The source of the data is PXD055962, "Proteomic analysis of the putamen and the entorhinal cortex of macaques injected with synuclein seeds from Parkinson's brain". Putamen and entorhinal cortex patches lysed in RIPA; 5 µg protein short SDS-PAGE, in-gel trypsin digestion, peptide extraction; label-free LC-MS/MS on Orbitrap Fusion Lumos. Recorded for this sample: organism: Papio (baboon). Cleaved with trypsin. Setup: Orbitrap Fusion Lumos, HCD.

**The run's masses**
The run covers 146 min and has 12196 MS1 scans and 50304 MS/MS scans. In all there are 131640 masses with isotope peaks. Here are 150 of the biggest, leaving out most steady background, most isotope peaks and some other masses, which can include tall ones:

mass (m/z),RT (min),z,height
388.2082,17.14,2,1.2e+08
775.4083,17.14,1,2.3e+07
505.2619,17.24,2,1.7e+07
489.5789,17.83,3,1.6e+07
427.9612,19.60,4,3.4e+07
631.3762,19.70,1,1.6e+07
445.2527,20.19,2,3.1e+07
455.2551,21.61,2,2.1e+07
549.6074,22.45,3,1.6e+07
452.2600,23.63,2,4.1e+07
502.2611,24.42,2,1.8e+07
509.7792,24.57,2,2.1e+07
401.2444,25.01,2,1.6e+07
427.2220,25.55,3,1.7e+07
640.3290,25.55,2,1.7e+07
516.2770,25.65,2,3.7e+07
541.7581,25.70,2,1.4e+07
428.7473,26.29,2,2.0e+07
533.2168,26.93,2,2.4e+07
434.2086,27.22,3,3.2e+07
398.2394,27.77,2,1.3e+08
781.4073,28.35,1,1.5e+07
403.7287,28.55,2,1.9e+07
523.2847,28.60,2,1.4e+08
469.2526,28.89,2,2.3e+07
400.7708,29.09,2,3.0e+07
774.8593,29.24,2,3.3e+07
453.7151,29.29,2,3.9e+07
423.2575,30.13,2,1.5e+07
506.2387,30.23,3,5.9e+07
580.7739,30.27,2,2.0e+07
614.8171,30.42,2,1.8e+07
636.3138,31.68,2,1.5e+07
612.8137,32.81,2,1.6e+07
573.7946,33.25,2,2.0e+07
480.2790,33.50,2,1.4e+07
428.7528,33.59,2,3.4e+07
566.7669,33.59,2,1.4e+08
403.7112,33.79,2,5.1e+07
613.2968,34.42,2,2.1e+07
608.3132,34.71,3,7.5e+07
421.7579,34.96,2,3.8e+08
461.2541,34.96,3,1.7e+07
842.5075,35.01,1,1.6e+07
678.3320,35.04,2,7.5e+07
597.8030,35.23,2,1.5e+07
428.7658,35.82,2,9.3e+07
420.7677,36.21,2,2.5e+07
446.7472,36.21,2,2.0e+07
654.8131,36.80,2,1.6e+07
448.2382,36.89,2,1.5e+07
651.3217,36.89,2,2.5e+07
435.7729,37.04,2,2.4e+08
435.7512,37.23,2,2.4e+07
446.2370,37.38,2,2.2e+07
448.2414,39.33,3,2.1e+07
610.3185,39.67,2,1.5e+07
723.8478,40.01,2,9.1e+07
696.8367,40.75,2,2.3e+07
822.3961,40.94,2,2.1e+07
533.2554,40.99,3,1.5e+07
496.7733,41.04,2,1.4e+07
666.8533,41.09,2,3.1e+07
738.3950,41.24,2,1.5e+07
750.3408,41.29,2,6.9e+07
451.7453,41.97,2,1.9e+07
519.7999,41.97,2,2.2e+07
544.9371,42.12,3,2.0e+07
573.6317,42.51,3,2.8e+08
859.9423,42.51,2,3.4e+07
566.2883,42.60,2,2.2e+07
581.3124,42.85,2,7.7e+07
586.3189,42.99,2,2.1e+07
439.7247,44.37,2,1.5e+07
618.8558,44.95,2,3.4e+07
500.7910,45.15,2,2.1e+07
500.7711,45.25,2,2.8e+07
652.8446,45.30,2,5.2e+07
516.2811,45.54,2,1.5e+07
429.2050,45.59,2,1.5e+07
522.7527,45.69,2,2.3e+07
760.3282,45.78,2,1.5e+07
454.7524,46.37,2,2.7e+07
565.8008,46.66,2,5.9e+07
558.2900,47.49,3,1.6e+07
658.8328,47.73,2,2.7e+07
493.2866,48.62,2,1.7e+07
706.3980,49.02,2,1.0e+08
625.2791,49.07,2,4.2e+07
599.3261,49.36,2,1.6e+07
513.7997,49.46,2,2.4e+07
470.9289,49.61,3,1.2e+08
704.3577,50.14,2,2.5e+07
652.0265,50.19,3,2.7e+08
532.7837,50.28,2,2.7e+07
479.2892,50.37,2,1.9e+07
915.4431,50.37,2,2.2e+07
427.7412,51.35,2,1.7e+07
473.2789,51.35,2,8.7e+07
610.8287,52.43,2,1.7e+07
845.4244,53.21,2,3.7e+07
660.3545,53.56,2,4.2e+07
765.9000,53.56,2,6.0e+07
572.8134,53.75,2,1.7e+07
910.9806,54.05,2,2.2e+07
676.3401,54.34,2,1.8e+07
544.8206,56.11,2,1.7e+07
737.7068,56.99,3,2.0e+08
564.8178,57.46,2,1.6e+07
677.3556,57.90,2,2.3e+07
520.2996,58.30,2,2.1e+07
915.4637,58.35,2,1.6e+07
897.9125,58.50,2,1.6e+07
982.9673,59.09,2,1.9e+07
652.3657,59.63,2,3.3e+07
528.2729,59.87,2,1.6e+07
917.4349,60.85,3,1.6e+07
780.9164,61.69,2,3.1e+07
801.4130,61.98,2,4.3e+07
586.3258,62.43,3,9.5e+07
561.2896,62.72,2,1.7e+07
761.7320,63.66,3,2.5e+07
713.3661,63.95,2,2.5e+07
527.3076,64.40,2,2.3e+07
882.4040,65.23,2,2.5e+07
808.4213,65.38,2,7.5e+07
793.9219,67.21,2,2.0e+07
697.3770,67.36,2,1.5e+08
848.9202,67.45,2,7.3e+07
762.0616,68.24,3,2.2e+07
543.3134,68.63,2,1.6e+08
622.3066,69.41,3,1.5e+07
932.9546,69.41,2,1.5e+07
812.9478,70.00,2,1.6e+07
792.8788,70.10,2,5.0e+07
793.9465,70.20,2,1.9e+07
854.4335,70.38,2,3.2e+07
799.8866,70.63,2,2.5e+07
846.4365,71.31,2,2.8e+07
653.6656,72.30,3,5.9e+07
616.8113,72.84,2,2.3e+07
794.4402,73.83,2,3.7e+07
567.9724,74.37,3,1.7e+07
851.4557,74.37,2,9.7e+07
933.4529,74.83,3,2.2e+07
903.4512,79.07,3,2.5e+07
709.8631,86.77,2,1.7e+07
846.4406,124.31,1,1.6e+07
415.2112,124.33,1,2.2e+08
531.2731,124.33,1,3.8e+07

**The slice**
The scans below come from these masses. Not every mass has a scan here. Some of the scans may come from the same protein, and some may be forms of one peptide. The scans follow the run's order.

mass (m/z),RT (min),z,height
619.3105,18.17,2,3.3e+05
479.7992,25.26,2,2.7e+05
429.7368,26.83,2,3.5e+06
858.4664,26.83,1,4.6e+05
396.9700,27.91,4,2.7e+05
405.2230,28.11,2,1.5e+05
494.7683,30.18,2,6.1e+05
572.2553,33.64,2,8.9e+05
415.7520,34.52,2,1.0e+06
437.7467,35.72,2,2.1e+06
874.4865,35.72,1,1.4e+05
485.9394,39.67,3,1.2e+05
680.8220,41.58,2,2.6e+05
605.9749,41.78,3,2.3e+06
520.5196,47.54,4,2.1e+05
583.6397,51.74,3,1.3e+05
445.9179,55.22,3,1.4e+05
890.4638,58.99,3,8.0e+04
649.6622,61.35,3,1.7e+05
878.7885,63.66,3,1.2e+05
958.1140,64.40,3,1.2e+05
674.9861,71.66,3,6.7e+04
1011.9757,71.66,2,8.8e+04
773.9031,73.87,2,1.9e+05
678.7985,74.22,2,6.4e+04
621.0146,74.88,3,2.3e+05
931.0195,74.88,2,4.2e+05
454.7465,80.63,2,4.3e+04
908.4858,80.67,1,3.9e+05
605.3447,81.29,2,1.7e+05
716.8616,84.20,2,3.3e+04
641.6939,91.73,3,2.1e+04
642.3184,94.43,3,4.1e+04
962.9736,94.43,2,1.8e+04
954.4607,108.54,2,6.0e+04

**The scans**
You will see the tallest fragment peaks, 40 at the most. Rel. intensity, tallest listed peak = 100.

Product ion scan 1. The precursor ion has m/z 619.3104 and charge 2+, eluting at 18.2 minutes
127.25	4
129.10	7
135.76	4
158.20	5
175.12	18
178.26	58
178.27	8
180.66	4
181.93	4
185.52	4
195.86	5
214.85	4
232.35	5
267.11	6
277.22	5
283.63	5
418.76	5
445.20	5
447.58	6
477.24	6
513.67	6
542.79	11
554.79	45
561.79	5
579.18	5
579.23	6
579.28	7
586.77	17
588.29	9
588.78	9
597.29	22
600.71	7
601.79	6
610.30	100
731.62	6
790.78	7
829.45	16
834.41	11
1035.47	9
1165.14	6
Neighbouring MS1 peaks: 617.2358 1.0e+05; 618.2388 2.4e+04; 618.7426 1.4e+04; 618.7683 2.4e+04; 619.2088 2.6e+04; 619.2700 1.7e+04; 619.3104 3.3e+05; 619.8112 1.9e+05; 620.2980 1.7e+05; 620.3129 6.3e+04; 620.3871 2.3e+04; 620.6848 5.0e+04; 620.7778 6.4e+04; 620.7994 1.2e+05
Matched peaks: -
Plausible peptides: no confident match

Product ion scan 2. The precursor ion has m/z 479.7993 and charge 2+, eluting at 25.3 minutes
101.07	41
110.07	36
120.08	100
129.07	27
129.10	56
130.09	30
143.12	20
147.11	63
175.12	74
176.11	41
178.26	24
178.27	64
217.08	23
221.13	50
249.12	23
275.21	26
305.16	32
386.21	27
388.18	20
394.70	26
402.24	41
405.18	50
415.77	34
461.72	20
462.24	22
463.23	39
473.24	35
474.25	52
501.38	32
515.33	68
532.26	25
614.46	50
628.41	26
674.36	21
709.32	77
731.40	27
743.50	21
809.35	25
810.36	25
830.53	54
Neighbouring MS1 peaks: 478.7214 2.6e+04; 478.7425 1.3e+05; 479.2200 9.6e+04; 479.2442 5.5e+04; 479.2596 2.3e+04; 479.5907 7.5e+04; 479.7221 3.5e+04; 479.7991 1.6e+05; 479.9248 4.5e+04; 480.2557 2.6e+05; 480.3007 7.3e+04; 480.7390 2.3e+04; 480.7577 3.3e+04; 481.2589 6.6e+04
Matched peaks:
  147.11 y1
  275.21 y2
  501.38 y4
  614.46 y5
  743.50 y6
  830.53 y7
  415.77 y7++
  129.07 b2
  129.10 y1-H2O
  130.09 y1-NH3
  101.07 a2
Plausible peptides: {"GASEIILKK": "50%", "GASEILLKK": "50%"}
The I/L forms fit the peaks equally well.
Protein: Calcium-transporting ATPase (ATP2B1, A0A096MLH9, Papio anubis)
Another precursor seems to contribute: HREEEQLLVQR (3+), giving y1 175.12, y3 402.24, y4 515.33, y5 628.41, b6 809.35

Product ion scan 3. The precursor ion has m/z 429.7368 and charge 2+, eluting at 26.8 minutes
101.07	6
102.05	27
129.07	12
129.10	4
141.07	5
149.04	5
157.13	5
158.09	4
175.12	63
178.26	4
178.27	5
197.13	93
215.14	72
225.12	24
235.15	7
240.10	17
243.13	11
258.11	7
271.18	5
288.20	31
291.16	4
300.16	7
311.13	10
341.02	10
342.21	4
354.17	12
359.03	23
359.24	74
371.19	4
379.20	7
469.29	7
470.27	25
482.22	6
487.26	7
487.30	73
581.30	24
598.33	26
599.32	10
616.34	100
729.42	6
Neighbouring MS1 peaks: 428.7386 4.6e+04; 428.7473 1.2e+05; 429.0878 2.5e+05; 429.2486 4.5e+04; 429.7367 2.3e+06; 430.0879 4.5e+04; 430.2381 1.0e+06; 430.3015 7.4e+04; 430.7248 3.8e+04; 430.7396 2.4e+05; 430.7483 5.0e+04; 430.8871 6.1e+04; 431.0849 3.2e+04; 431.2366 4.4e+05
Matched peaks:
  175.12 y1
  288.20 y2
  359.24 y3
  487.30 y4
  616.34 y5
  729.42 y6
  243.13 b2
  158.09 y1-NH3
  271.18 y2-NH3
  342.21 y3-NH3
  469.29 y4-H2O
  470.27 y4-NH3
  598.33 y5-H2O
  300.16 y5-NH3++
  225.12 b2-H2O
  354.17 b3-H2O
  482.22 b4-H2O
  102.05 a1
  215.14 a2
  240.10 EQ-H2O internal
  258.11 EQ internal
  371.19 LEQ internal
  101.07 immonium Q
Plausible peptides: {"ELEQAIR": "99%"}
Protein: Protein kinase C and casein kinase substrate in neurons protein 1 (PACSIN1, A0A096NHL6, Papio anubis)

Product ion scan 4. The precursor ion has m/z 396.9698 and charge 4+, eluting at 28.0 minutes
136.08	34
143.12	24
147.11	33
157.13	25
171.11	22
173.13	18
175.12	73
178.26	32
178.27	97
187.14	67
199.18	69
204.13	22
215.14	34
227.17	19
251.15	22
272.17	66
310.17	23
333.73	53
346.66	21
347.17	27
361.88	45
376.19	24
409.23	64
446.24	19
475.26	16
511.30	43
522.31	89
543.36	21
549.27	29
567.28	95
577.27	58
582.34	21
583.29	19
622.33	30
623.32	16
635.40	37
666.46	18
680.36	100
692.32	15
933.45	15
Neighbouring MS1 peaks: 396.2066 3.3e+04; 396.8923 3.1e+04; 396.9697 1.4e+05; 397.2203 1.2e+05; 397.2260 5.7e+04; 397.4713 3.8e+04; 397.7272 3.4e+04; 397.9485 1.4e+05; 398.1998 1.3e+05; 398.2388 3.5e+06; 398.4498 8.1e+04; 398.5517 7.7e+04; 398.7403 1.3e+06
Matched peaks:
  175.12 y1
  272.17 y2
  409.23 y3
  522.31 y4
  635.40 y5
  347.17 b6++
  933.45 b9-NH3
Plausible peptides: {"LQGEHQGSLIIHPR": "90%"}
Protein: Protein-tyrosine kinase 2-beta (PTK2B, A0A2I3MDU3, Papio anubis)

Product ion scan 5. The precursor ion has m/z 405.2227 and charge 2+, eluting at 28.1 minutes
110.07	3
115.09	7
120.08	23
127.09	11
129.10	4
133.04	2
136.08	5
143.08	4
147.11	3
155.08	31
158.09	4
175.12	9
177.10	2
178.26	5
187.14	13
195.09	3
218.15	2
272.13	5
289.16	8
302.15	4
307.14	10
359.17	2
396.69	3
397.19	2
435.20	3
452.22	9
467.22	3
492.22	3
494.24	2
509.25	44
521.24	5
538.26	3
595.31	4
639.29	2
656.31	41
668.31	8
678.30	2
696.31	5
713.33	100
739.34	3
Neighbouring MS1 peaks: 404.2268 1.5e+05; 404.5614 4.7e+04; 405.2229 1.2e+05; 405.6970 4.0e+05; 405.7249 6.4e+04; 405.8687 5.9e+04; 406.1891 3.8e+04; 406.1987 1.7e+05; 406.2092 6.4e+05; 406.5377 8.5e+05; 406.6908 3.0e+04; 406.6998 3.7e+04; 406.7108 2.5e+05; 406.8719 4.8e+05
Matched peaks:
  147.11 y1
  218.15 y2
  595.31 y5
  129.10 y1-H2O
  187.14 a2
  120.08 immonium F
Plausible peptides: {"TIETFAK": "90%"}
Protein: Gamma-aminobutyric acid type B receptor subunit 1 (GABBR1, A0A096NLN4, Papio anubis)

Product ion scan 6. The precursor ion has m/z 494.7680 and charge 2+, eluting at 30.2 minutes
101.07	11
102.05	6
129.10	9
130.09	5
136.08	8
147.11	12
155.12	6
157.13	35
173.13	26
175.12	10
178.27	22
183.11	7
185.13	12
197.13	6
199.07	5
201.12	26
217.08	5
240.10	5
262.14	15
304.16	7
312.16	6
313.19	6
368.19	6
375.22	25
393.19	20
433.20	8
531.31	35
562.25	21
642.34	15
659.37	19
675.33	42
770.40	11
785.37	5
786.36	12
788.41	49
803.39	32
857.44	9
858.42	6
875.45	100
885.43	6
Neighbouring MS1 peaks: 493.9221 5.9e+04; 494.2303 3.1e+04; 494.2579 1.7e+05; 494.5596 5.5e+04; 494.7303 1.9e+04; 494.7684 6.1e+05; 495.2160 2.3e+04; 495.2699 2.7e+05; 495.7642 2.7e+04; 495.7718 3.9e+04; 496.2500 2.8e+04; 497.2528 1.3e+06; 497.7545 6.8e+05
Matched peaks:
  147.11 y1
  262.14 y2
  375.22 y3
  531.31 y5
  659.37 y6
  788.41 y7
  875.45 y8
  201.12 b2
  129.10 y1-H2O
  130.09 y1-NH3
  642.34 y6-NH3
  770.40 y7-H2O
  857.44 y8-H2O
  858.42 y8-NH3
  183.11 b2-H2O
  312.16 b3-H2O
  173.13 a2
  199.07 SE-H2O internal
  217.08 SE internal
  101.07 immonium Q
  102.05 immonium E
Plausible peptides: {"LSEQGVLDK": "99%"}
Protein: Glutamate receptor (GRIA2, A0A2I3LN27, Papio anubis)

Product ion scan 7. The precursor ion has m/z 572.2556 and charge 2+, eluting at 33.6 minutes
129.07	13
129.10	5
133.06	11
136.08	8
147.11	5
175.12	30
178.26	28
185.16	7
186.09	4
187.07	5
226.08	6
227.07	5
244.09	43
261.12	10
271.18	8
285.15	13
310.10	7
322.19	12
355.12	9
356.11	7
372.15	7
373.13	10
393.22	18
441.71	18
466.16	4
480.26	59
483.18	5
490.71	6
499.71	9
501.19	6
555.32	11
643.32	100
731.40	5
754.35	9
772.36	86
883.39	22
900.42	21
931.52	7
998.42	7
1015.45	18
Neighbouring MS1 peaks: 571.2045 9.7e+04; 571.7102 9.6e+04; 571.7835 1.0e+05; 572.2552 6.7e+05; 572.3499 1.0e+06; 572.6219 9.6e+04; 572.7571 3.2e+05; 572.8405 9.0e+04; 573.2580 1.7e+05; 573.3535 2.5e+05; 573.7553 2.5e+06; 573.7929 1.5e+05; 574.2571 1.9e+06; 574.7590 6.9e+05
Matched peaks:
  175.12 y1
  322.19 y2
  393.22 y3
  480.26 y4
  643.32 y5
  772.36 y6
  900.42 y7
  1015.45 y8
  129.07 b2
  244.09 b3
  372.15 b4
  501.19 b5
  754.35 y6-H2O
  883.39 y7-NH3
  441.71 y7-H2O++
  998.42 y8-NH3
  499.71 y8-NH3++
  226.08 b3-H2O
  355.12 b4-NH3
  483.18 b5-H2O
  187.07 AD internal
  373.13 DQE internal
  136.08 immonium Y
Plausible peptides: {"GADQEYSAFR": "99%"}
Protein: Glutamate receptor (GRIA2, A0A2I3LN27, Papio anubis)

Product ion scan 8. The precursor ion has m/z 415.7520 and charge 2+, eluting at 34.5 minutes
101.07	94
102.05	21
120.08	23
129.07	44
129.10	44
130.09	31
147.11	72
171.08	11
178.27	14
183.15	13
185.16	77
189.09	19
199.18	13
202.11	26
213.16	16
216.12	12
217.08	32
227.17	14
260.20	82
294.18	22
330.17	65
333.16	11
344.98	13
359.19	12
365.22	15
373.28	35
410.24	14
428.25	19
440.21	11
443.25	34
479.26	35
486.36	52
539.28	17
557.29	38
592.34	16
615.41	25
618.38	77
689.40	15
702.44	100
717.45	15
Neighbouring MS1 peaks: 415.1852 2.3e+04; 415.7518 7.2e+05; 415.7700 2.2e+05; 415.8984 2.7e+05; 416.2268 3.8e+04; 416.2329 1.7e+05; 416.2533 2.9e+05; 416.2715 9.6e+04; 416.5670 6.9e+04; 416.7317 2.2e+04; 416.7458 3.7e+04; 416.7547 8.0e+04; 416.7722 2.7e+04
Matched peaks:
  147.11 y1
  260.20 y2
  373.28 y3
  486.36 y4
  615.41 y5
  702.44 y6
  129.07 b2
  129.10 y1-H2O
  130.09 y1-NH3
  440.21 b5-H2O
  101.07 a2
  189.09 SE-CO internal
  199.18 II-CO internal
  217.08 SE internal
  227.17 II internal
  330.17 SEI internal
  443.25 SEII internal
  102.05 immonium E
Plausible peptides: {"GASEIILK": "50%", "GASEILLK": "50%"}
The I/L forms fit the peaks equally well.
Protein: Calcium-transporting ATPase (ATP2B1, A0A096MLH9, Papio anubis)
Another precursor seems to contribute: KAVEEPLNAFK (3+), giving y2 294.18, y3 365.22, b4 428.25, y4 479.26, b5 557.29, y5 592.34, y6 689.40

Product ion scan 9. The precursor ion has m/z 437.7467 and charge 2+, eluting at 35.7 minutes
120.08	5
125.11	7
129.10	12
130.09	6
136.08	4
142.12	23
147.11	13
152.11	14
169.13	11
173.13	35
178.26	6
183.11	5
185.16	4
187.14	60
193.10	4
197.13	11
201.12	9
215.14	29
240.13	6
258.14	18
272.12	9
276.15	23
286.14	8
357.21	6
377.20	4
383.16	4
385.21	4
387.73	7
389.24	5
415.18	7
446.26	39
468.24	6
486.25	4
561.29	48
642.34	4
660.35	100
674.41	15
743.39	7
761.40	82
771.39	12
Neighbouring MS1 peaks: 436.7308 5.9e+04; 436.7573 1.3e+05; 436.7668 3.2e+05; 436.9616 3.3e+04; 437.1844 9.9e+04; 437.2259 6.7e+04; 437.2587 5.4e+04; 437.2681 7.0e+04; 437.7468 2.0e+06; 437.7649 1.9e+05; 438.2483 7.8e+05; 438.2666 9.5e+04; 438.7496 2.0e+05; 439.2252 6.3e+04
Matched peaks:
  147.11 y1
  276.15 y2
  389.24 y3
  446.26 y4
  561.29 y5
  660.35 y6
  761.40 y7
  215.14 b2
  486.25 b5
  129.10 y1-H2O
  130.09 y1-NH3
  258.14 y2-H2O
  642.34 y6-H2O
  743.39 y7-H2O
  197.13 b2-H2O
  468.24 b5-H2O
  187.14 a2
  173.13 TV-CO internal
  183.11 TV-H2O internal
  201.12 TV internal
  272.12 VDG internal
  286.14 DGL internal
  385.21 VDGL internal
  415.18 DGLE internal
Plausible peptides: {"LTVDGLEK": "99%"}
Protein: Microtubule-associated protein RP/EB family member 1 (MAPRE3, A0A8I5N549, Papio anubis)

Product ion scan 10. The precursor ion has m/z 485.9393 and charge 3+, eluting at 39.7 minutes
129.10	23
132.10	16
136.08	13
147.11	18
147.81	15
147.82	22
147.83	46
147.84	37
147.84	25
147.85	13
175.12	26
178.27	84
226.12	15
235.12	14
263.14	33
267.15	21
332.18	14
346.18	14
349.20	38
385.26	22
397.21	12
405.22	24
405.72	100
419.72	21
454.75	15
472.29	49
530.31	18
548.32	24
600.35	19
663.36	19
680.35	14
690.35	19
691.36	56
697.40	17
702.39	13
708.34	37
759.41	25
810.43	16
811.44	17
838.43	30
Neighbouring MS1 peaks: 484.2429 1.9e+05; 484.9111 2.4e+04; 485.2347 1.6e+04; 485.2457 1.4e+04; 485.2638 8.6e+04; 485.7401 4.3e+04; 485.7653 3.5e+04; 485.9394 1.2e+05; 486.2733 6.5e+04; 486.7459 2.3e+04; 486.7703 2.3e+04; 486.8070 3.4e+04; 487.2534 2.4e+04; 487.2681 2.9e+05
Matched peaks:
  175.12 y1
  385.26 y3
  472.29 y4
  600.35 y5
  697.40 y6
  349.20 y6++
  811.44 y8
  454.75 y9++
  235.12 b2
  548.32 b5
  702.39 b7
  759.41 b8
  530.31 b5-H2O
Plausible peptides: {"HPLLSPGGPQSPLR": "99%"}
Protein: Calmodulin regulated spectrin associated protein family member 3 (CAMSAP3, A0A2I3LGW7, Papio anubis)

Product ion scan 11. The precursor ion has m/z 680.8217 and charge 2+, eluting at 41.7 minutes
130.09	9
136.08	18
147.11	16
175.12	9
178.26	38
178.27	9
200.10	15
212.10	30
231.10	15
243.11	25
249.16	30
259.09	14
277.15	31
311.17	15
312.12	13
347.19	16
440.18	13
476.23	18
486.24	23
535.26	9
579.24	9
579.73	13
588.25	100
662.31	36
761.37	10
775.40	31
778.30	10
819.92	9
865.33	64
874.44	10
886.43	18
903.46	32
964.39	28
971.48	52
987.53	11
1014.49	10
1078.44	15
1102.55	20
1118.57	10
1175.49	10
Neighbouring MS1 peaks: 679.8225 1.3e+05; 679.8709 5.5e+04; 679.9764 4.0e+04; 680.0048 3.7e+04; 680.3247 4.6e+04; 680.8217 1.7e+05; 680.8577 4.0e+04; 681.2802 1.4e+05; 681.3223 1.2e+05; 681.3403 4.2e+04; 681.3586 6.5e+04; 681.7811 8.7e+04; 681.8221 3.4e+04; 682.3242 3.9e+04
Matched peaks:
  147.11 y1
  347.19 y3
  476.23 y4
  662.31 y5
  775.40 y6
  903.46 y7
  1102.55 y9
  259.09 b2
  130.09 y1-NH3
  886.43 y7-NH3
  1014.49 y8-NH3
  312.12 b3-H2O
  440.18 b4-H2O
  231.10 a2
Plausible peptides: {"EEAQQLWEAEK": "99%"}
Protein: Protein-tyrosine kinase 2-beta (PTK2B, A0A2I3MDU3, Papio anubis)

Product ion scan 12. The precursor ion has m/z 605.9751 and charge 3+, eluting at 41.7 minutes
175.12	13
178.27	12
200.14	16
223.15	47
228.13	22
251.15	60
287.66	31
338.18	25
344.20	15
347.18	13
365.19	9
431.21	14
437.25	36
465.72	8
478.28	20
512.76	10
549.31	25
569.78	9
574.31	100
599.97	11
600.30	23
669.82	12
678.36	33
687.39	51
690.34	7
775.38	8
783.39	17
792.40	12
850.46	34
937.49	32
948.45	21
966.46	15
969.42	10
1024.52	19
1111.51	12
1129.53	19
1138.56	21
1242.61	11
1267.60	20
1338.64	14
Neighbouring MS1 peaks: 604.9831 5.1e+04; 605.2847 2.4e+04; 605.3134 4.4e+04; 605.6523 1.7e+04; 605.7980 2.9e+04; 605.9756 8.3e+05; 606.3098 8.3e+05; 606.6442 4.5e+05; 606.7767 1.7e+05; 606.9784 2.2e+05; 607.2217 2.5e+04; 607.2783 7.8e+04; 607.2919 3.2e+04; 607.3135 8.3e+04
Matched peaks:
  175.12 y1
  338.18 y2
  437.25 y3
  574.31 y4
  287.66 y4++
  687.39 y5
  344.20 y5++
  850.46 y6
  937.49 y7
  1024.52 y8
  512.76 y8++
  1138.56 y9
  569.78 y9++
  1267.60 y10
  1338.64 y11
  669.82 y11++
  783.39 y13++
  251.15 b2
  365.19 b3
  478.28 b4
  549.31 b5
  678.36 b6
  792.40 b7
  966.46 b9
  1129.53 b10
  1242.61 b11
  690.34 b12++
  347.18 b3-H2O
  775.38 b7-NH3
  431.21 b8-H2O++
  948.45 b9-H2O
  1111.51 b10-H2O
  223.15 a2
  599.97 prec-H2O+++
  600.30 prec-NH3+++
  200.14 LN-CO internal
  228.13 LN internal
Plausible peptides: {"HLNLAENSSYIHVYR": "99%"}
Protein: Protein kinase C and casein kinase substrate in neurons protein 1 (PACSIN1, A0A096NHL6, Papio anubis)

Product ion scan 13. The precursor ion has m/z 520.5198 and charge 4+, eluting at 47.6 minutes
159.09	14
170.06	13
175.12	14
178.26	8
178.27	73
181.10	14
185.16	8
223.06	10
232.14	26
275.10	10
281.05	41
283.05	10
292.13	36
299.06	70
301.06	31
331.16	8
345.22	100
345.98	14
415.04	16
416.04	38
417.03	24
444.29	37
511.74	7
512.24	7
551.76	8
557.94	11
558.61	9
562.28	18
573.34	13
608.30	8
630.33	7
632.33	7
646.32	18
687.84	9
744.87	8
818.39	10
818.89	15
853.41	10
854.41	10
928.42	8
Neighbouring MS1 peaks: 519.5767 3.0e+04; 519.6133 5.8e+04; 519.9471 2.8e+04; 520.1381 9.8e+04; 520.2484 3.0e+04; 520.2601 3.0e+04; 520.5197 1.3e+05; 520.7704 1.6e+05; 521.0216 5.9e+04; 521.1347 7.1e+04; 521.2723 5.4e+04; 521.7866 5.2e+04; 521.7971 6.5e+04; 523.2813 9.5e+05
Matched peaks:
  175.12 y1
  232.14 y2
  345.22 y3
  444.29 y4
  573.34 y5
  331.16 b3
  562.28 b9++
  646.32 b11++
  818.39 b14++
  687.84 b12-H2O++
  744.87 b13-H2O++
  159.09 immonium W
  818.89 b14++ isotope
Plausible peptides: {"SDKWIEIHNPATNEVIGR": "99%"}
Protein: Methylmalonate-semialdehyde/malonate-semialdehyde dehydrogenase [acylating], mitochondrial (ALDH6A1, A0A096N5G8, Papio anubis)

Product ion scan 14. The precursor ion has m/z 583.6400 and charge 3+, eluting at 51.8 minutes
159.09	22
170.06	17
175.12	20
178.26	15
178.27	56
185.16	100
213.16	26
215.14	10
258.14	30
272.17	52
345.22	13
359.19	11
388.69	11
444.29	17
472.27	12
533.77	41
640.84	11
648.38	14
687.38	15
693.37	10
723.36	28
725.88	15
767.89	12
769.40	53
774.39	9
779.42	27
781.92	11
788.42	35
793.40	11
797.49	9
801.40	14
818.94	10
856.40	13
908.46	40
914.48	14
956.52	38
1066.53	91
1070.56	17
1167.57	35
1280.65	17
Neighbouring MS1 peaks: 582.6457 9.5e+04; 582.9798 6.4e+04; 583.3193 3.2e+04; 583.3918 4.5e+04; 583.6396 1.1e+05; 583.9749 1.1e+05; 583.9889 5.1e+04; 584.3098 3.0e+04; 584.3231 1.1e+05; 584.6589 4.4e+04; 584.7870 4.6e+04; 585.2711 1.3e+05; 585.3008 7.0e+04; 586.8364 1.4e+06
Compared with scan 13, the neutral mass is about 330.15 Da lighter. The peaks in common include scan 13's y1, y3 and y4.
Matched peaks:
  175.12 y1
  345.22 y3
  444.29 y4
  687.38 y6
  788.42 y7
  956.52 y9
  1070.56 y10
  781.92 y14++
  793.40 b6
  388.69 b6-NH3++
  272.17 a2
  159.09 immonium W
Plausible peptides: {"WIEIHNPATNEVIGR": "99%"}
Protein: Methylmalonate-semialdehyde/malonate-semialdehyde dehydrogenase [acylating], mitochondrial (ALDH6A1, A0A096N5G8, Papio anubis)

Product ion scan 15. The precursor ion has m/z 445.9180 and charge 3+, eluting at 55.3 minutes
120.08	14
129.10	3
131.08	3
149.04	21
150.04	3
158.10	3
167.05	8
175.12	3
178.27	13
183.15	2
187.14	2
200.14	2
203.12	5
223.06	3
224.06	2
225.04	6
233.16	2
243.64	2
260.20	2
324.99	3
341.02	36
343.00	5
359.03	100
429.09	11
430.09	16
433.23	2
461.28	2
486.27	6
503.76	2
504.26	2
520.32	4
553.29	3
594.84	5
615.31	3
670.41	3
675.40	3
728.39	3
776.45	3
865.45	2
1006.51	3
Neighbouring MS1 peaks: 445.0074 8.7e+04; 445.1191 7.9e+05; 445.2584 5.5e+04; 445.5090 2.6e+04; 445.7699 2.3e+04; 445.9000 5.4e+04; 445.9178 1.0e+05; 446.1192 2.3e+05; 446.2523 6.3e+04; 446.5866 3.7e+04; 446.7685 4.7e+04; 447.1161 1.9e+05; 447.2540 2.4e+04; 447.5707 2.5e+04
Matched peaks:
  175.12 y1
  486.27 y4
  243.64 y4++
  615.31 y5
  728.39 y6
  865.45 y7
  433.23 y7++
  594.84 y10++
  120.08 immonium F
Plausible peptides: {"FPILHLEPVDR": "90%"}
Protein: Myosin-9 (MYH9, A0A2I3M0W4, Papio anubis)

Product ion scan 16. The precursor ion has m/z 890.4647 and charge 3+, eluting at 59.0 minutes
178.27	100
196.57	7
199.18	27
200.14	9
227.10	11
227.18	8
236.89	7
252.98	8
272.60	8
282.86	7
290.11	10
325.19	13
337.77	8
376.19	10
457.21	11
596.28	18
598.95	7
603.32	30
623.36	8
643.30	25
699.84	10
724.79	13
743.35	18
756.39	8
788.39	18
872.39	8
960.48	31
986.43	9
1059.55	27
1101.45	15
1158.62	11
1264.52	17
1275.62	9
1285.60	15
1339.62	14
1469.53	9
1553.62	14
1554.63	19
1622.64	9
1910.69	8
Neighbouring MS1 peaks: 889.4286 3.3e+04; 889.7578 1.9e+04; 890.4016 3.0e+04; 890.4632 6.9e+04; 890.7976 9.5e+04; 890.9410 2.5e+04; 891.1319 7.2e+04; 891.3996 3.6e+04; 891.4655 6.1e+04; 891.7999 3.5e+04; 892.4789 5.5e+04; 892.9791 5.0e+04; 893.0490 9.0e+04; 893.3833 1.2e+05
Matched peaks:
  603.32 y5
  788.39 y7
  960.48 y9
  1059.55 y10
  1158.62 y11
  643.30 b6
  1285.60 b12
  699.84 b13++
  756.39 b14++
  457.21 PEMV internal
Plausible peptides: {"TANLNEEVNKGDILVVATGQPEMVK": "90%"}
Protein: C-1-tetrahydrofolate synthase, cytoplasmic (A0A8I5NUH9, Papio anubis)

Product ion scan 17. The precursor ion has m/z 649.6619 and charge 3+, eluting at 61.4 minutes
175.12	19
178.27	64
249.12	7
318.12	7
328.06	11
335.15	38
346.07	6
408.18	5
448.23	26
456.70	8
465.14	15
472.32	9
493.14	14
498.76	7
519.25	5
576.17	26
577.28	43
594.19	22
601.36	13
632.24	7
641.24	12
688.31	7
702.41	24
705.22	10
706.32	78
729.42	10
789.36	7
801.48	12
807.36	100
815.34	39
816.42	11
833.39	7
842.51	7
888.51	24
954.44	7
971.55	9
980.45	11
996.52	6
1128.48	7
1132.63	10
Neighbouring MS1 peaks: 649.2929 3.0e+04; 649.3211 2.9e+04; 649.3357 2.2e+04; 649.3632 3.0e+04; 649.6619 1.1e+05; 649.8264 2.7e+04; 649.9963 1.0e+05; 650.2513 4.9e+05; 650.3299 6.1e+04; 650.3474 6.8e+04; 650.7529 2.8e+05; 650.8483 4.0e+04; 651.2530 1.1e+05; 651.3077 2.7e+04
Matched peaks: -
Plausible peptides: unidentified

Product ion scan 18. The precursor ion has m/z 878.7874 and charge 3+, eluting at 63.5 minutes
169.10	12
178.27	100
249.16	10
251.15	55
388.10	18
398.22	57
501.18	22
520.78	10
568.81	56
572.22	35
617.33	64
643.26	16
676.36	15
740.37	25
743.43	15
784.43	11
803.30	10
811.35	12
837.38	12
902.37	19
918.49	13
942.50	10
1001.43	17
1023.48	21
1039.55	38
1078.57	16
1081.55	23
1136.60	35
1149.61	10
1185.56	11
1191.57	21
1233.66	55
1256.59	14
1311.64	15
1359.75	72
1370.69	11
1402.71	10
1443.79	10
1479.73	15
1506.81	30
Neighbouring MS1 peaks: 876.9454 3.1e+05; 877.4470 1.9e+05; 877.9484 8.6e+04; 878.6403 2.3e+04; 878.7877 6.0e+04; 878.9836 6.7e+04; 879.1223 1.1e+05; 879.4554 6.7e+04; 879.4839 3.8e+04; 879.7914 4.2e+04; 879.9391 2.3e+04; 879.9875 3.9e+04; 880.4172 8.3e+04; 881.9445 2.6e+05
Matched peaks:
  784.43 y7
  942.50 y9
  1039.55 y10
  1136.60 y11
  568.81 y11++
  1233.66 y12
  617.33 y12++
  1443.79 y14
  1023.48 b10
  1191.57 b12
  837.38 b8-H2O
Plausible peptides: {"EPPPAYEAPAPAPLPPPSAPSLQPSR": "90%"}
Protein: Secretory carrier-associated membrane protein (SCAMP3, A0A096MQH8, Papio anubis)
Another precursor seems to contribute: IHFPLATYAPVISAEK (2+), giving b2 251.15, b3 398.22, y7 743.43, y10 1078.57, y11 1149.61, y13 1359.75, y14 1506.81

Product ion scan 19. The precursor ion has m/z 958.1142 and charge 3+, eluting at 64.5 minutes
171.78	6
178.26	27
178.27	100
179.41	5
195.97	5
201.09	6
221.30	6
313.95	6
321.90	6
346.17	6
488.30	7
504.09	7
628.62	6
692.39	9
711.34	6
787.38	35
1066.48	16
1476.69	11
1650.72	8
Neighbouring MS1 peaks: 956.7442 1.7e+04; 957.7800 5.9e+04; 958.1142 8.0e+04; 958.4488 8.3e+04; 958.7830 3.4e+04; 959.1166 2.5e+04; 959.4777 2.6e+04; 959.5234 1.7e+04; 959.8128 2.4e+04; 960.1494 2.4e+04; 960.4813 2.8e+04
Matched peaks:
  1066.48 y10
  1476.69 y14
  787.38 y15++
  201.09 b2
Plausible peptides: {"AEAEAGAGSPTSTPAPPEALSSEMSELGAR picked at isotope +1": "60%"}
Protein: Calmodulin regulated spectrin associated protein family member 3 (CAMSAP3, A0A2I3LGW7, Papio anubis), if the peptide is right

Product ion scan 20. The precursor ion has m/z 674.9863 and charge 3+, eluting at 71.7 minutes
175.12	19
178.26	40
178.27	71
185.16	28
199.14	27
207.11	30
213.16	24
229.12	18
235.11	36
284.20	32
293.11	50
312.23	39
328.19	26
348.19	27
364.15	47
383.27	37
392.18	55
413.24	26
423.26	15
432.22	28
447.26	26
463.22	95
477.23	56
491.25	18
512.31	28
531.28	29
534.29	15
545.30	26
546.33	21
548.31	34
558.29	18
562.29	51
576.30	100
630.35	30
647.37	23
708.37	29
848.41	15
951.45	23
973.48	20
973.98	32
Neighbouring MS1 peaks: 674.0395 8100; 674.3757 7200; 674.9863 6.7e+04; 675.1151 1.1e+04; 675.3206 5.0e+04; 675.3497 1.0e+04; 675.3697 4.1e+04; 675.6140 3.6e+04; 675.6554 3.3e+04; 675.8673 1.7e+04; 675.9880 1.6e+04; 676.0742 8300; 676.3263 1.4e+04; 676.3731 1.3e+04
Matched peaks:
  175.12 y1
  432.22 y3
  545.30 y4
  708.37 y5
  951.45 y7
  235.11 b2
  207.11 a2
Plausible peptides: {"YAYLLESTMNEYIEQR": "90%"}
Protein: Glutamate receptor (GRIA2, A0A2I3LN27, Papio anubis)

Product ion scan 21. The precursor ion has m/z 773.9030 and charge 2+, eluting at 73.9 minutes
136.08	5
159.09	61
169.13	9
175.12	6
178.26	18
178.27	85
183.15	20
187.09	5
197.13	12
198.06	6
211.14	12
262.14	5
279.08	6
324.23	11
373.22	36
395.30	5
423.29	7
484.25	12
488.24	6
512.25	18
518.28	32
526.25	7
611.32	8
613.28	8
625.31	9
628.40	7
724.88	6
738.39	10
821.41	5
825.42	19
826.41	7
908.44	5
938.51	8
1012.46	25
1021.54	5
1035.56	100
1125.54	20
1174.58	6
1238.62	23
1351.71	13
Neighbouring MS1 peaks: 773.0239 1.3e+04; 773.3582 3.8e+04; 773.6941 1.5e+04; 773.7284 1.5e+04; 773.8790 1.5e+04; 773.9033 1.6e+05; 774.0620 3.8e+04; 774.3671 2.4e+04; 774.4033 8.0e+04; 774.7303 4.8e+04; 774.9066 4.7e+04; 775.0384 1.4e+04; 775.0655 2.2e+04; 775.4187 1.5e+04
Matched peaks:
  175.12 y1
  373.22 y3
  488.24 y4
  625.31 y5
  738.39 y6
  825.42 y7
  938.51 y8
  1035.56 y9
  518.28 y9++
  611.32 y10++
  512.25 b4
  1174.58 b10
  484.25 a4
  183.15 PL-CO internal
  211.14 PL internal
  159.09 immonium W
Plausible peptides: {"[-17.0265]-QTLWPLSIHDPTR": "99%"}
Protein: Tumor protein p63 regulated 1 like (TPRG1L, A0A096N5L4, Papio anubis)

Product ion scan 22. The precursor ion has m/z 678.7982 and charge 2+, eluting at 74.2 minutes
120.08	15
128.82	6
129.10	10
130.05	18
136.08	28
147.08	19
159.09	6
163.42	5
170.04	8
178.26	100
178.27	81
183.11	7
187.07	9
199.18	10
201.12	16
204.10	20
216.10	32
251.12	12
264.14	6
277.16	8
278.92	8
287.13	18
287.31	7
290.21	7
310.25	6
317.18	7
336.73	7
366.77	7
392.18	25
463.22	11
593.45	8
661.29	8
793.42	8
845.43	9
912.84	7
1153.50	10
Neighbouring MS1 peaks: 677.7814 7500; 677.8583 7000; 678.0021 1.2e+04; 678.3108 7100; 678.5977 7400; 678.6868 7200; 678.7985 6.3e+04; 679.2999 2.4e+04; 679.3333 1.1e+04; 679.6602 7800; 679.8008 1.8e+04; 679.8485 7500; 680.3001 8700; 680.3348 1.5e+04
Matched peaks:
  147.08 y1
  204.10 y2
  317.18 y3
  1153.50 b11
  130.05 y1-NH3
  187.07 y2-NH3
  251.12 a2
  120.08 immonium F
Plausible peptides: {"MFGSSMDLGNLGQ": "90%"}
Protein: cAMP-dependent protein kinase type II-alpha regulatory subunit (PRKAR2A, A0A096N538, Papio anubis)

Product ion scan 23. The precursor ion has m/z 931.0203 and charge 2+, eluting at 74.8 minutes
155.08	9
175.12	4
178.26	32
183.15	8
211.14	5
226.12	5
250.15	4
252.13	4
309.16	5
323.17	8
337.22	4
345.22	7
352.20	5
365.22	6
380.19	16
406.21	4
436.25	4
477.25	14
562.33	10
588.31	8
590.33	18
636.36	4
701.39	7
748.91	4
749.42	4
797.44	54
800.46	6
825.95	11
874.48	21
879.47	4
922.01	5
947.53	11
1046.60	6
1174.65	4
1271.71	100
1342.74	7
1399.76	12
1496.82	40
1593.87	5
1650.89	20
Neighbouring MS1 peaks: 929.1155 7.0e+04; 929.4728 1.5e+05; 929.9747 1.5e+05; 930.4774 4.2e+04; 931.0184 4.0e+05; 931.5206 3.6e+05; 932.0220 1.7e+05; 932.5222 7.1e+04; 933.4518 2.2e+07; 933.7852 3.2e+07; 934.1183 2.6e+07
Matched peaks:
  175.12 y1
  345.22 y3
  588.31 y6
  701.39 y7
  800.46 y8
  947.53 y9
  1046.60 y10
  1174.65 y12
  1271.71 y13
  636.36 y13++
  1342.74 y14
  1399.76 y15
  1496.82 y16
  748.91 y16++
  1593.87 y17
  797.44 y17++
  1650.89 y18
  825.95 y18++
  874.48 y19++
  211.14 b2
  365.22 b4
  590.33 b7
  250.15 b3-H2O
  183.15 a2
  337.22 a4
  562.33 a7
  922.01 prec-H2O++
  155.08 PG internal
  226.12 PGA internal
  252.13 PGP internal
  309.16 GPPG internal
  323.17 PPGA internal
  380.19 PGAPG internal
  406.21 PGPPG internal
  477.25 PGPPGA internal
  749.42 y16++ isotope
Plausible peptides: {"LPGPPGAPGAVFVLGGEGLR": "99%"}
Protein: Chronophin (PDXP, A0A096NJX4, Papio anubis)

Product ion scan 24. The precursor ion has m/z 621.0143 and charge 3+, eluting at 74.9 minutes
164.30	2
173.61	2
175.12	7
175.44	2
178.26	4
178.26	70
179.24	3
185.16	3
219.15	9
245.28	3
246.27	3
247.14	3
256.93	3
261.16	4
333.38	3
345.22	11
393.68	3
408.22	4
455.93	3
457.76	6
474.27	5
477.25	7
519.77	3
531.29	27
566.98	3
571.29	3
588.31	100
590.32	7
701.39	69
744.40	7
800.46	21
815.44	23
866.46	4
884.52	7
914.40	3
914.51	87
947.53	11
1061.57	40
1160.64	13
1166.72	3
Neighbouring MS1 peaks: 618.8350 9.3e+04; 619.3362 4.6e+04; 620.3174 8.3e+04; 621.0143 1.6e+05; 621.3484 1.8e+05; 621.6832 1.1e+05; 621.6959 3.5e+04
Same neutral mass as scan 23, in a different charge state and at about the same time. Shared peaks include that scan's b7, y1, y3, y6, y7, y8 and y9.
Matched peaks:
  175.12 y1
  345.22 y3
  474.27 y4
  531.29 y5
  588.31 y6
  701.39 y7
  800.46 y8
  947.53 y9
  590.32 b7
  744.40 b9
  815.44 b10
  914.51 b11
  1061.57 b12
  1160.64 b13
  219.15 VF-CO internal
  247.14 VF internal
  477.25 PGPPGA internal
Plausible peptides: {"LPGPPGAPGAVFVLGGEGLR": "99%"}
Protein: Chronophin (PDXP, A0A096NJX4, Papio anubis)

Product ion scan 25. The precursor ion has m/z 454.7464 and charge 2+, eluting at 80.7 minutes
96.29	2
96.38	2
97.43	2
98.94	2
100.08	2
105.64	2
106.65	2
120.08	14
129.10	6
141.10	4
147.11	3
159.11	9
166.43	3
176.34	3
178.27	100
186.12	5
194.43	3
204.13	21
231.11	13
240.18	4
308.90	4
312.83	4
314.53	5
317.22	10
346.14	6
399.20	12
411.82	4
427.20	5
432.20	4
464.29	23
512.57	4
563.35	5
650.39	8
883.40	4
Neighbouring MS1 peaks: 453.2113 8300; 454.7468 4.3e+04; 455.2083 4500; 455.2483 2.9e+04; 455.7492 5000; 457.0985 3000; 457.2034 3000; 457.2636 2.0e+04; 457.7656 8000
Matched peaks:
  147.11 y1
  204.13 y2
  317.22 y3
  464.29 y4
  563.35 y5
  650.39 y6
  346.14 b3
  129.10 y1-H2O
  186.12 y2-H2O
  427.20 b4-H2O
  231.11 a2
  120.08 immonium F
Plausible peptides: {"[-17.0265]-QFSVFLGK": "99%"}
Protein: Glutathione S-transferase (A0A096N2L3, Papio anubis)

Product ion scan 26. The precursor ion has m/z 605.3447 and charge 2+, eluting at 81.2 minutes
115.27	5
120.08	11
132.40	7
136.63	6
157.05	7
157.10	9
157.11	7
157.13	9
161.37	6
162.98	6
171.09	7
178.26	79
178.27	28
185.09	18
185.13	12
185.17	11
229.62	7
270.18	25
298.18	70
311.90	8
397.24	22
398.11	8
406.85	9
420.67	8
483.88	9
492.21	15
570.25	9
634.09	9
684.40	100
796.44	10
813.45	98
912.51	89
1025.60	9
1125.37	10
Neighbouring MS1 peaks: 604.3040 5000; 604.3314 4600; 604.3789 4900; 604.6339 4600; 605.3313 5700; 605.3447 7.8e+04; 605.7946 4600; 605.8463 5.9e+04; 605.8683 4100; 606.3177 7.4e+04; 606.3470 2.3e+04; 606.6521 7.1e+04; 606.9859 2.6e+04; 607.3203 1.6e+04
Matched peaks:
  684.40 y6
  813.45 y7
  912.51 y8
  1025.60 y9
  185.09 b2
  298.18 b3
  397.24 b4
  157.10 a2
  270.18 a3
  157.13 AL-CO internal
  185.13 AL internal
Plausible peptides: {"[+42.0106]-AALVEPLGLER": "90%"}
Protein: Protein lin-7 homolog B (LIN7B, A0A0A0MXE5, Papio anubis)

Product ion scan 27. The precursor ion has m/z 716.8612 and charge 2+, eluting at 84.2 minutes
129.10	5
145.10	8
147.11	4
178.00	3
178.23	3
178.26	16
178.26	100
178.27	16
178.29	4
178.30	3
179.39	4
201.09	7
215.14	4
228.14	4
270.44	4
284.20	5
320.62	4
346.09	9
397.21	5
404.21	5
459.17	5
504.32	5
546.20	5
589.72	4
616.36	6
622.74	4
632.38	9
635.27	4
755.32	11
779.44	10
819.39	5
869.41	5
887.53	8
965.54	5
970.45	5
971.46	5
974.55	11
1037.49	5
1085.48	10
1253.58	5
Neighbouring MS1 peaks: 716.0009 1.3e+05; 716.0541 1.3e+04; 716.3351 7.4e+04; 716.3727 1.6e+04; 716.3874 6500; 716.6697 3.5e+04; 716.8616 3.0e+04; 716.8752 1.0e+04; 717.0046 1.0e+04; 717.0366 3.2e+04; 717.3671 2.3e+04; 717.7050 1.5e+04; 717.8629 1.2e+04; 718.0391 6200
Matched peaks:
  147.11 y1
  404.21 y4
  616.36 y6
  887.53 y9
  974.55 y10
  346.09 b3
  459.17 b4
  546.20 b5
  129.10 y1-H2O
Plausible peptides: {"C[+39.9949]MALSTAVLVGEAK": "35%"}
Protein: Methylmalonate-semialdehyde/malonate-semialdehyde dehydrogenase [acylating], mitochondrial (ALDH6A1, A0A096N5G8, Papio anubis), if the peptide is right

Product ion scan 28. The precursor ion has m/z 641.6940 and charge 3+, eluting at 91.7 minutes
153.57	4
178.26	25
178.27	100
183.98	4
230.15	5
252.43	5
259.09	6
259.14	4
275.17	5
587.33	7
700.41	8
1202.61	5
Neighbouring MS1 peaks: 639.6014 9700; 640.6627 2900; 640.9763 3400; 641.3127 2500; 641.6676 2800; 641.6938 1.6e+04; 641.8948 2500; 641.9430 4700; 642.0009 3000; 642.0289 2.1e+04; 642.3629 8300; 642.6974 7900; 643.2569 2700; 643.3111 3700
Matched peaks:
  587.33 y5
  700.41 y6
  259.09 b2
Plausible peptides: {"EEVPGFIPGLAILQIGNR": "60%"}
Protein: C-1-tetrahydrofolate synthase, cytoplasmic (A0A8I5NUH9, Papio anubis), if the peptide is right

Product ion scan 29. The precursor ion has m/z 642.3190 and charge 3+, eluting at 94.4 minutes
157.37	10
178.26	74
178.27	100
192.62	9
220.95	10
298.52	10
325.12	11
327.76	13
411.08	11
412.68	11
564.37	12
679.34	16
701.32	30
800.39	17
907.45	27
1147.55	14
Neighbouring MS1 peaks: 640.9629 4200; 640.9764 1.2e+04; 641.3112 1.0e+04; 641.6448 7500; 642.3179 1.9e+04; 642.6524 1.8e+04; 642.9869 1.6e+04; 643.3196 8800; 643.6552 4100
Matched peaks:
  701.32 y5
  800.39 y6
  1147.55 y9
  679.34 b6
  907.45 b8
Plausible peptides: {"QQPPDLVEFAVDYFTR": "90%"}
Protein: cAMP-dependent protein kinase type II-alpha regulatory subunit (PRKAR2A, A0A096N538, Papio anubis)

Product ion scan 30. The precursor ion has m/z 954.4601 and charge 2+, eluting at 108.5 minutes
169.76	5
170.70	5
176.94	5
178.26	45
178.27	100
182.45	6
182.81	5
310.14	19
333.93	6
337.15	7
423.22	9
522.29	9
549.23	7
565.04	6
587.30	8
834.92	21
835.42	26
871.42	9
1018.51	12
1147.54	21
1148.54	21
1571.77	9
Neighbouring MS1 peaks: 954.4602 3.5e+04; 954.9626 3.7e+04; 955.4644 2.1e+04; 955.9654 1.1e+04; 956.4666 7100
Matched peaks:
  871.42 y7
  1018.51 y8
  1147.54 y9
  1571.77 y13
  834.92 y14++
  337.15 b3
  549.23 b5
  310.14 PPD internal
  423.22 PPDL internal
  522.29 PPDLV internal
  835.42 y14++ isotope
  1148.54 y9 isotope
Plausible peptides: {"[-17.0265]-QQPPDLVEFAVDYFTR": "90%"}
Protein: cAMP-dependent protein kinase type II-alpha regulatory subunit (PRKAR2A, A0A096N538, Papio anubis)

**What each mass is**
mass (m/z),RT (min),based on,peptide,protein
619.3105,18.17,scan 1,not assigned,-
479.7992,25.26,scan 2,GASEIILKK (I or L uncertain),ATP2B1
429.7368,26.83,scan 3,ELEQAIR,PACSIN1
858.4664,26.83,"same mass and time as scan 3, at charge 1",ELEQAIR,PACSIN1
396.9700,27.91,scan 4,LQGEHQGSLIIHPR,PTK2B
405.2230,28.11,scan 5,TIETFAK,GABBR1
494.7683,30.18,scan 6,LSEQGVLDK,GRIA2
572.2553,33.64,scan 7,GADQEYSAFR,GRIA2
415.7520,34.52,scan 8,GASEIILK (I or L uncertain),ATP2B1
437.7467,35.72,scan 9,LTVDGLEK,MAPRE3
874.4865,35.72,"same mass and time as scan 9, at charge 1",LTVDGLEK,MAPRE3
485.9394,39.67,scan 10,HPLLSPGGPQSPLR,CAMSAP3
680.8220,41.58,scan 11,EEAQQLWEAEK,PTK2B
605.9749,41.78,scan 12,HLNLAENSSYIHVYR,PACSIN1
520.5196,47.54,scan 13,SDKWIEIHNPATNEVIGR,ALDH6A1
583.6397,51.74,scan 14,WIEIHNPATNEVIGR,ALDH6A1
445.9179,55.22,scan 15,FPILHLEPVDR,MYH9
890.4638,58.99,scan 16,TANLNEEVNKGDILVVATGQPEMVK,"C-1-tetrahydrofolate synthase, cytoplasmic (A0A8I5NUH9)"
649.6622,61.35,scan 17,not assigned,-
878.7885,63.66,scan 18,EPPPAYEAPAPAPLPPPSAPSLQPSR,SCAMP3
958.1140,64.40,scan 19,AEAEAGAGSPTSTPAPPEALSSEMSELGAR picked at isotope +1 (uncertain),"CAMSAP3, if the peptide is right"
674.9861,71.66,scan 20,YAYLLESTMNEYIEQR,GRIA2
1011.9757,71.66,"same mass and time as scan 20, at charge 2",YAYLLESTMNEYIEQR,GRIA2
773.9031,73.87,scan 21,[-17.0265]-QTLWPLSIHDPTR,TPRG1L
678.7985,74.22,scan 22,MFGSSMDLGNLGQ,PRKAR2A
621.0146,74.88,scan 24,LPGPPGAPGAVFVLGGEGLR,PDXP
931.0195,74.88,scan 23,LPGPPGAPGAVFVLGGEGLR,PDXP
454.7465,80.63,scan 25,[-17.0265]-QFSVFLGK,Glutathione S-transferase (A0A096N2L3)
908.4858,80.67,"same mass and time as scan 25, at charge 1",[-17.0265]-QFSVFLGK,Glutathione S-transferase (A0A096N2L3)
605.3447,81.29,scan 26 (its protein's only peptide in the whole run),[+42.0106]-AALVEPLGLER,LIN7B (rests on one peptide)
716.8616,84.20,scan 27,C[+39.9949]MALSTAVLVGEAK (only a guess),"ALDH6A1, if the peptide is right"
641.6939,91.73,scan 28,EEVPGFIPGLAILQIGNR (uncertain),"C-1-tetrahydrofolate synthase, cytoplasmic (A0A8I5NUH9), if the peptide is right"
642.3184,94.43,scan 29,QQPPDLVEFAVDYFTR,PRKAR2A
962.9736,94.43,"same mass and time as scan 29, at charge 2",QQPPDLVEFAVDYFTR,PRKAR2A
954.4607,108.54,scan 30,[-17.0265]-QQPPDLVEFAVDYFTR,PRKAR2A

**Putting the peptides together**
- Scans 2 and 8: 2 peptides of Calcium-transporting ATPase (ATP2B1, A0A096MLH9, Papio anubis). These scans cover residues 602-610 of its 1249 residues.
- Scans 3 and 12: 2 peptides of Protein kinase C and casein kinase substrate in neurons protein 1 (PACSIN1, A0A096NHL6, Papio anubis). These scans cover residues 255-276 of its 444 residues.
- Scans 4 and 11: 2 peptides of Protein-tyrosine kinase 2-beta (PTK2B, A0A2I3MDU3, Papio anubis). These scans cover residues 354-367 and 791-801 of its 1019 residues.
- Scans 6, 7 and 20: 3 peptides of Glutamate receptor (GRIA2, A0A2I3LN27, Papio anubis). These scans cover residues 36-45, 721-736 and 774-782 of its 883 residues.
- Scans 13 and 14: 2 peptides of Methylmalonate-semialdehyde/malonate-semialdehyde dehydrogenase [acylating], mitochondrial (ALDH6A1, A0A096N5G8, Papio anubis). These scans cover residues 55-72 of its 537 residues. Scan 27 may belong here too.
- Scans 22, 29 and 30: 2 peptides of cAMP-dependent protein kinase type II-alpha regulatory subunit (PRKAR2A, A0A096N538, Papio anubis). These scans cover residues 24-39 and 375-387 of its 387 residues.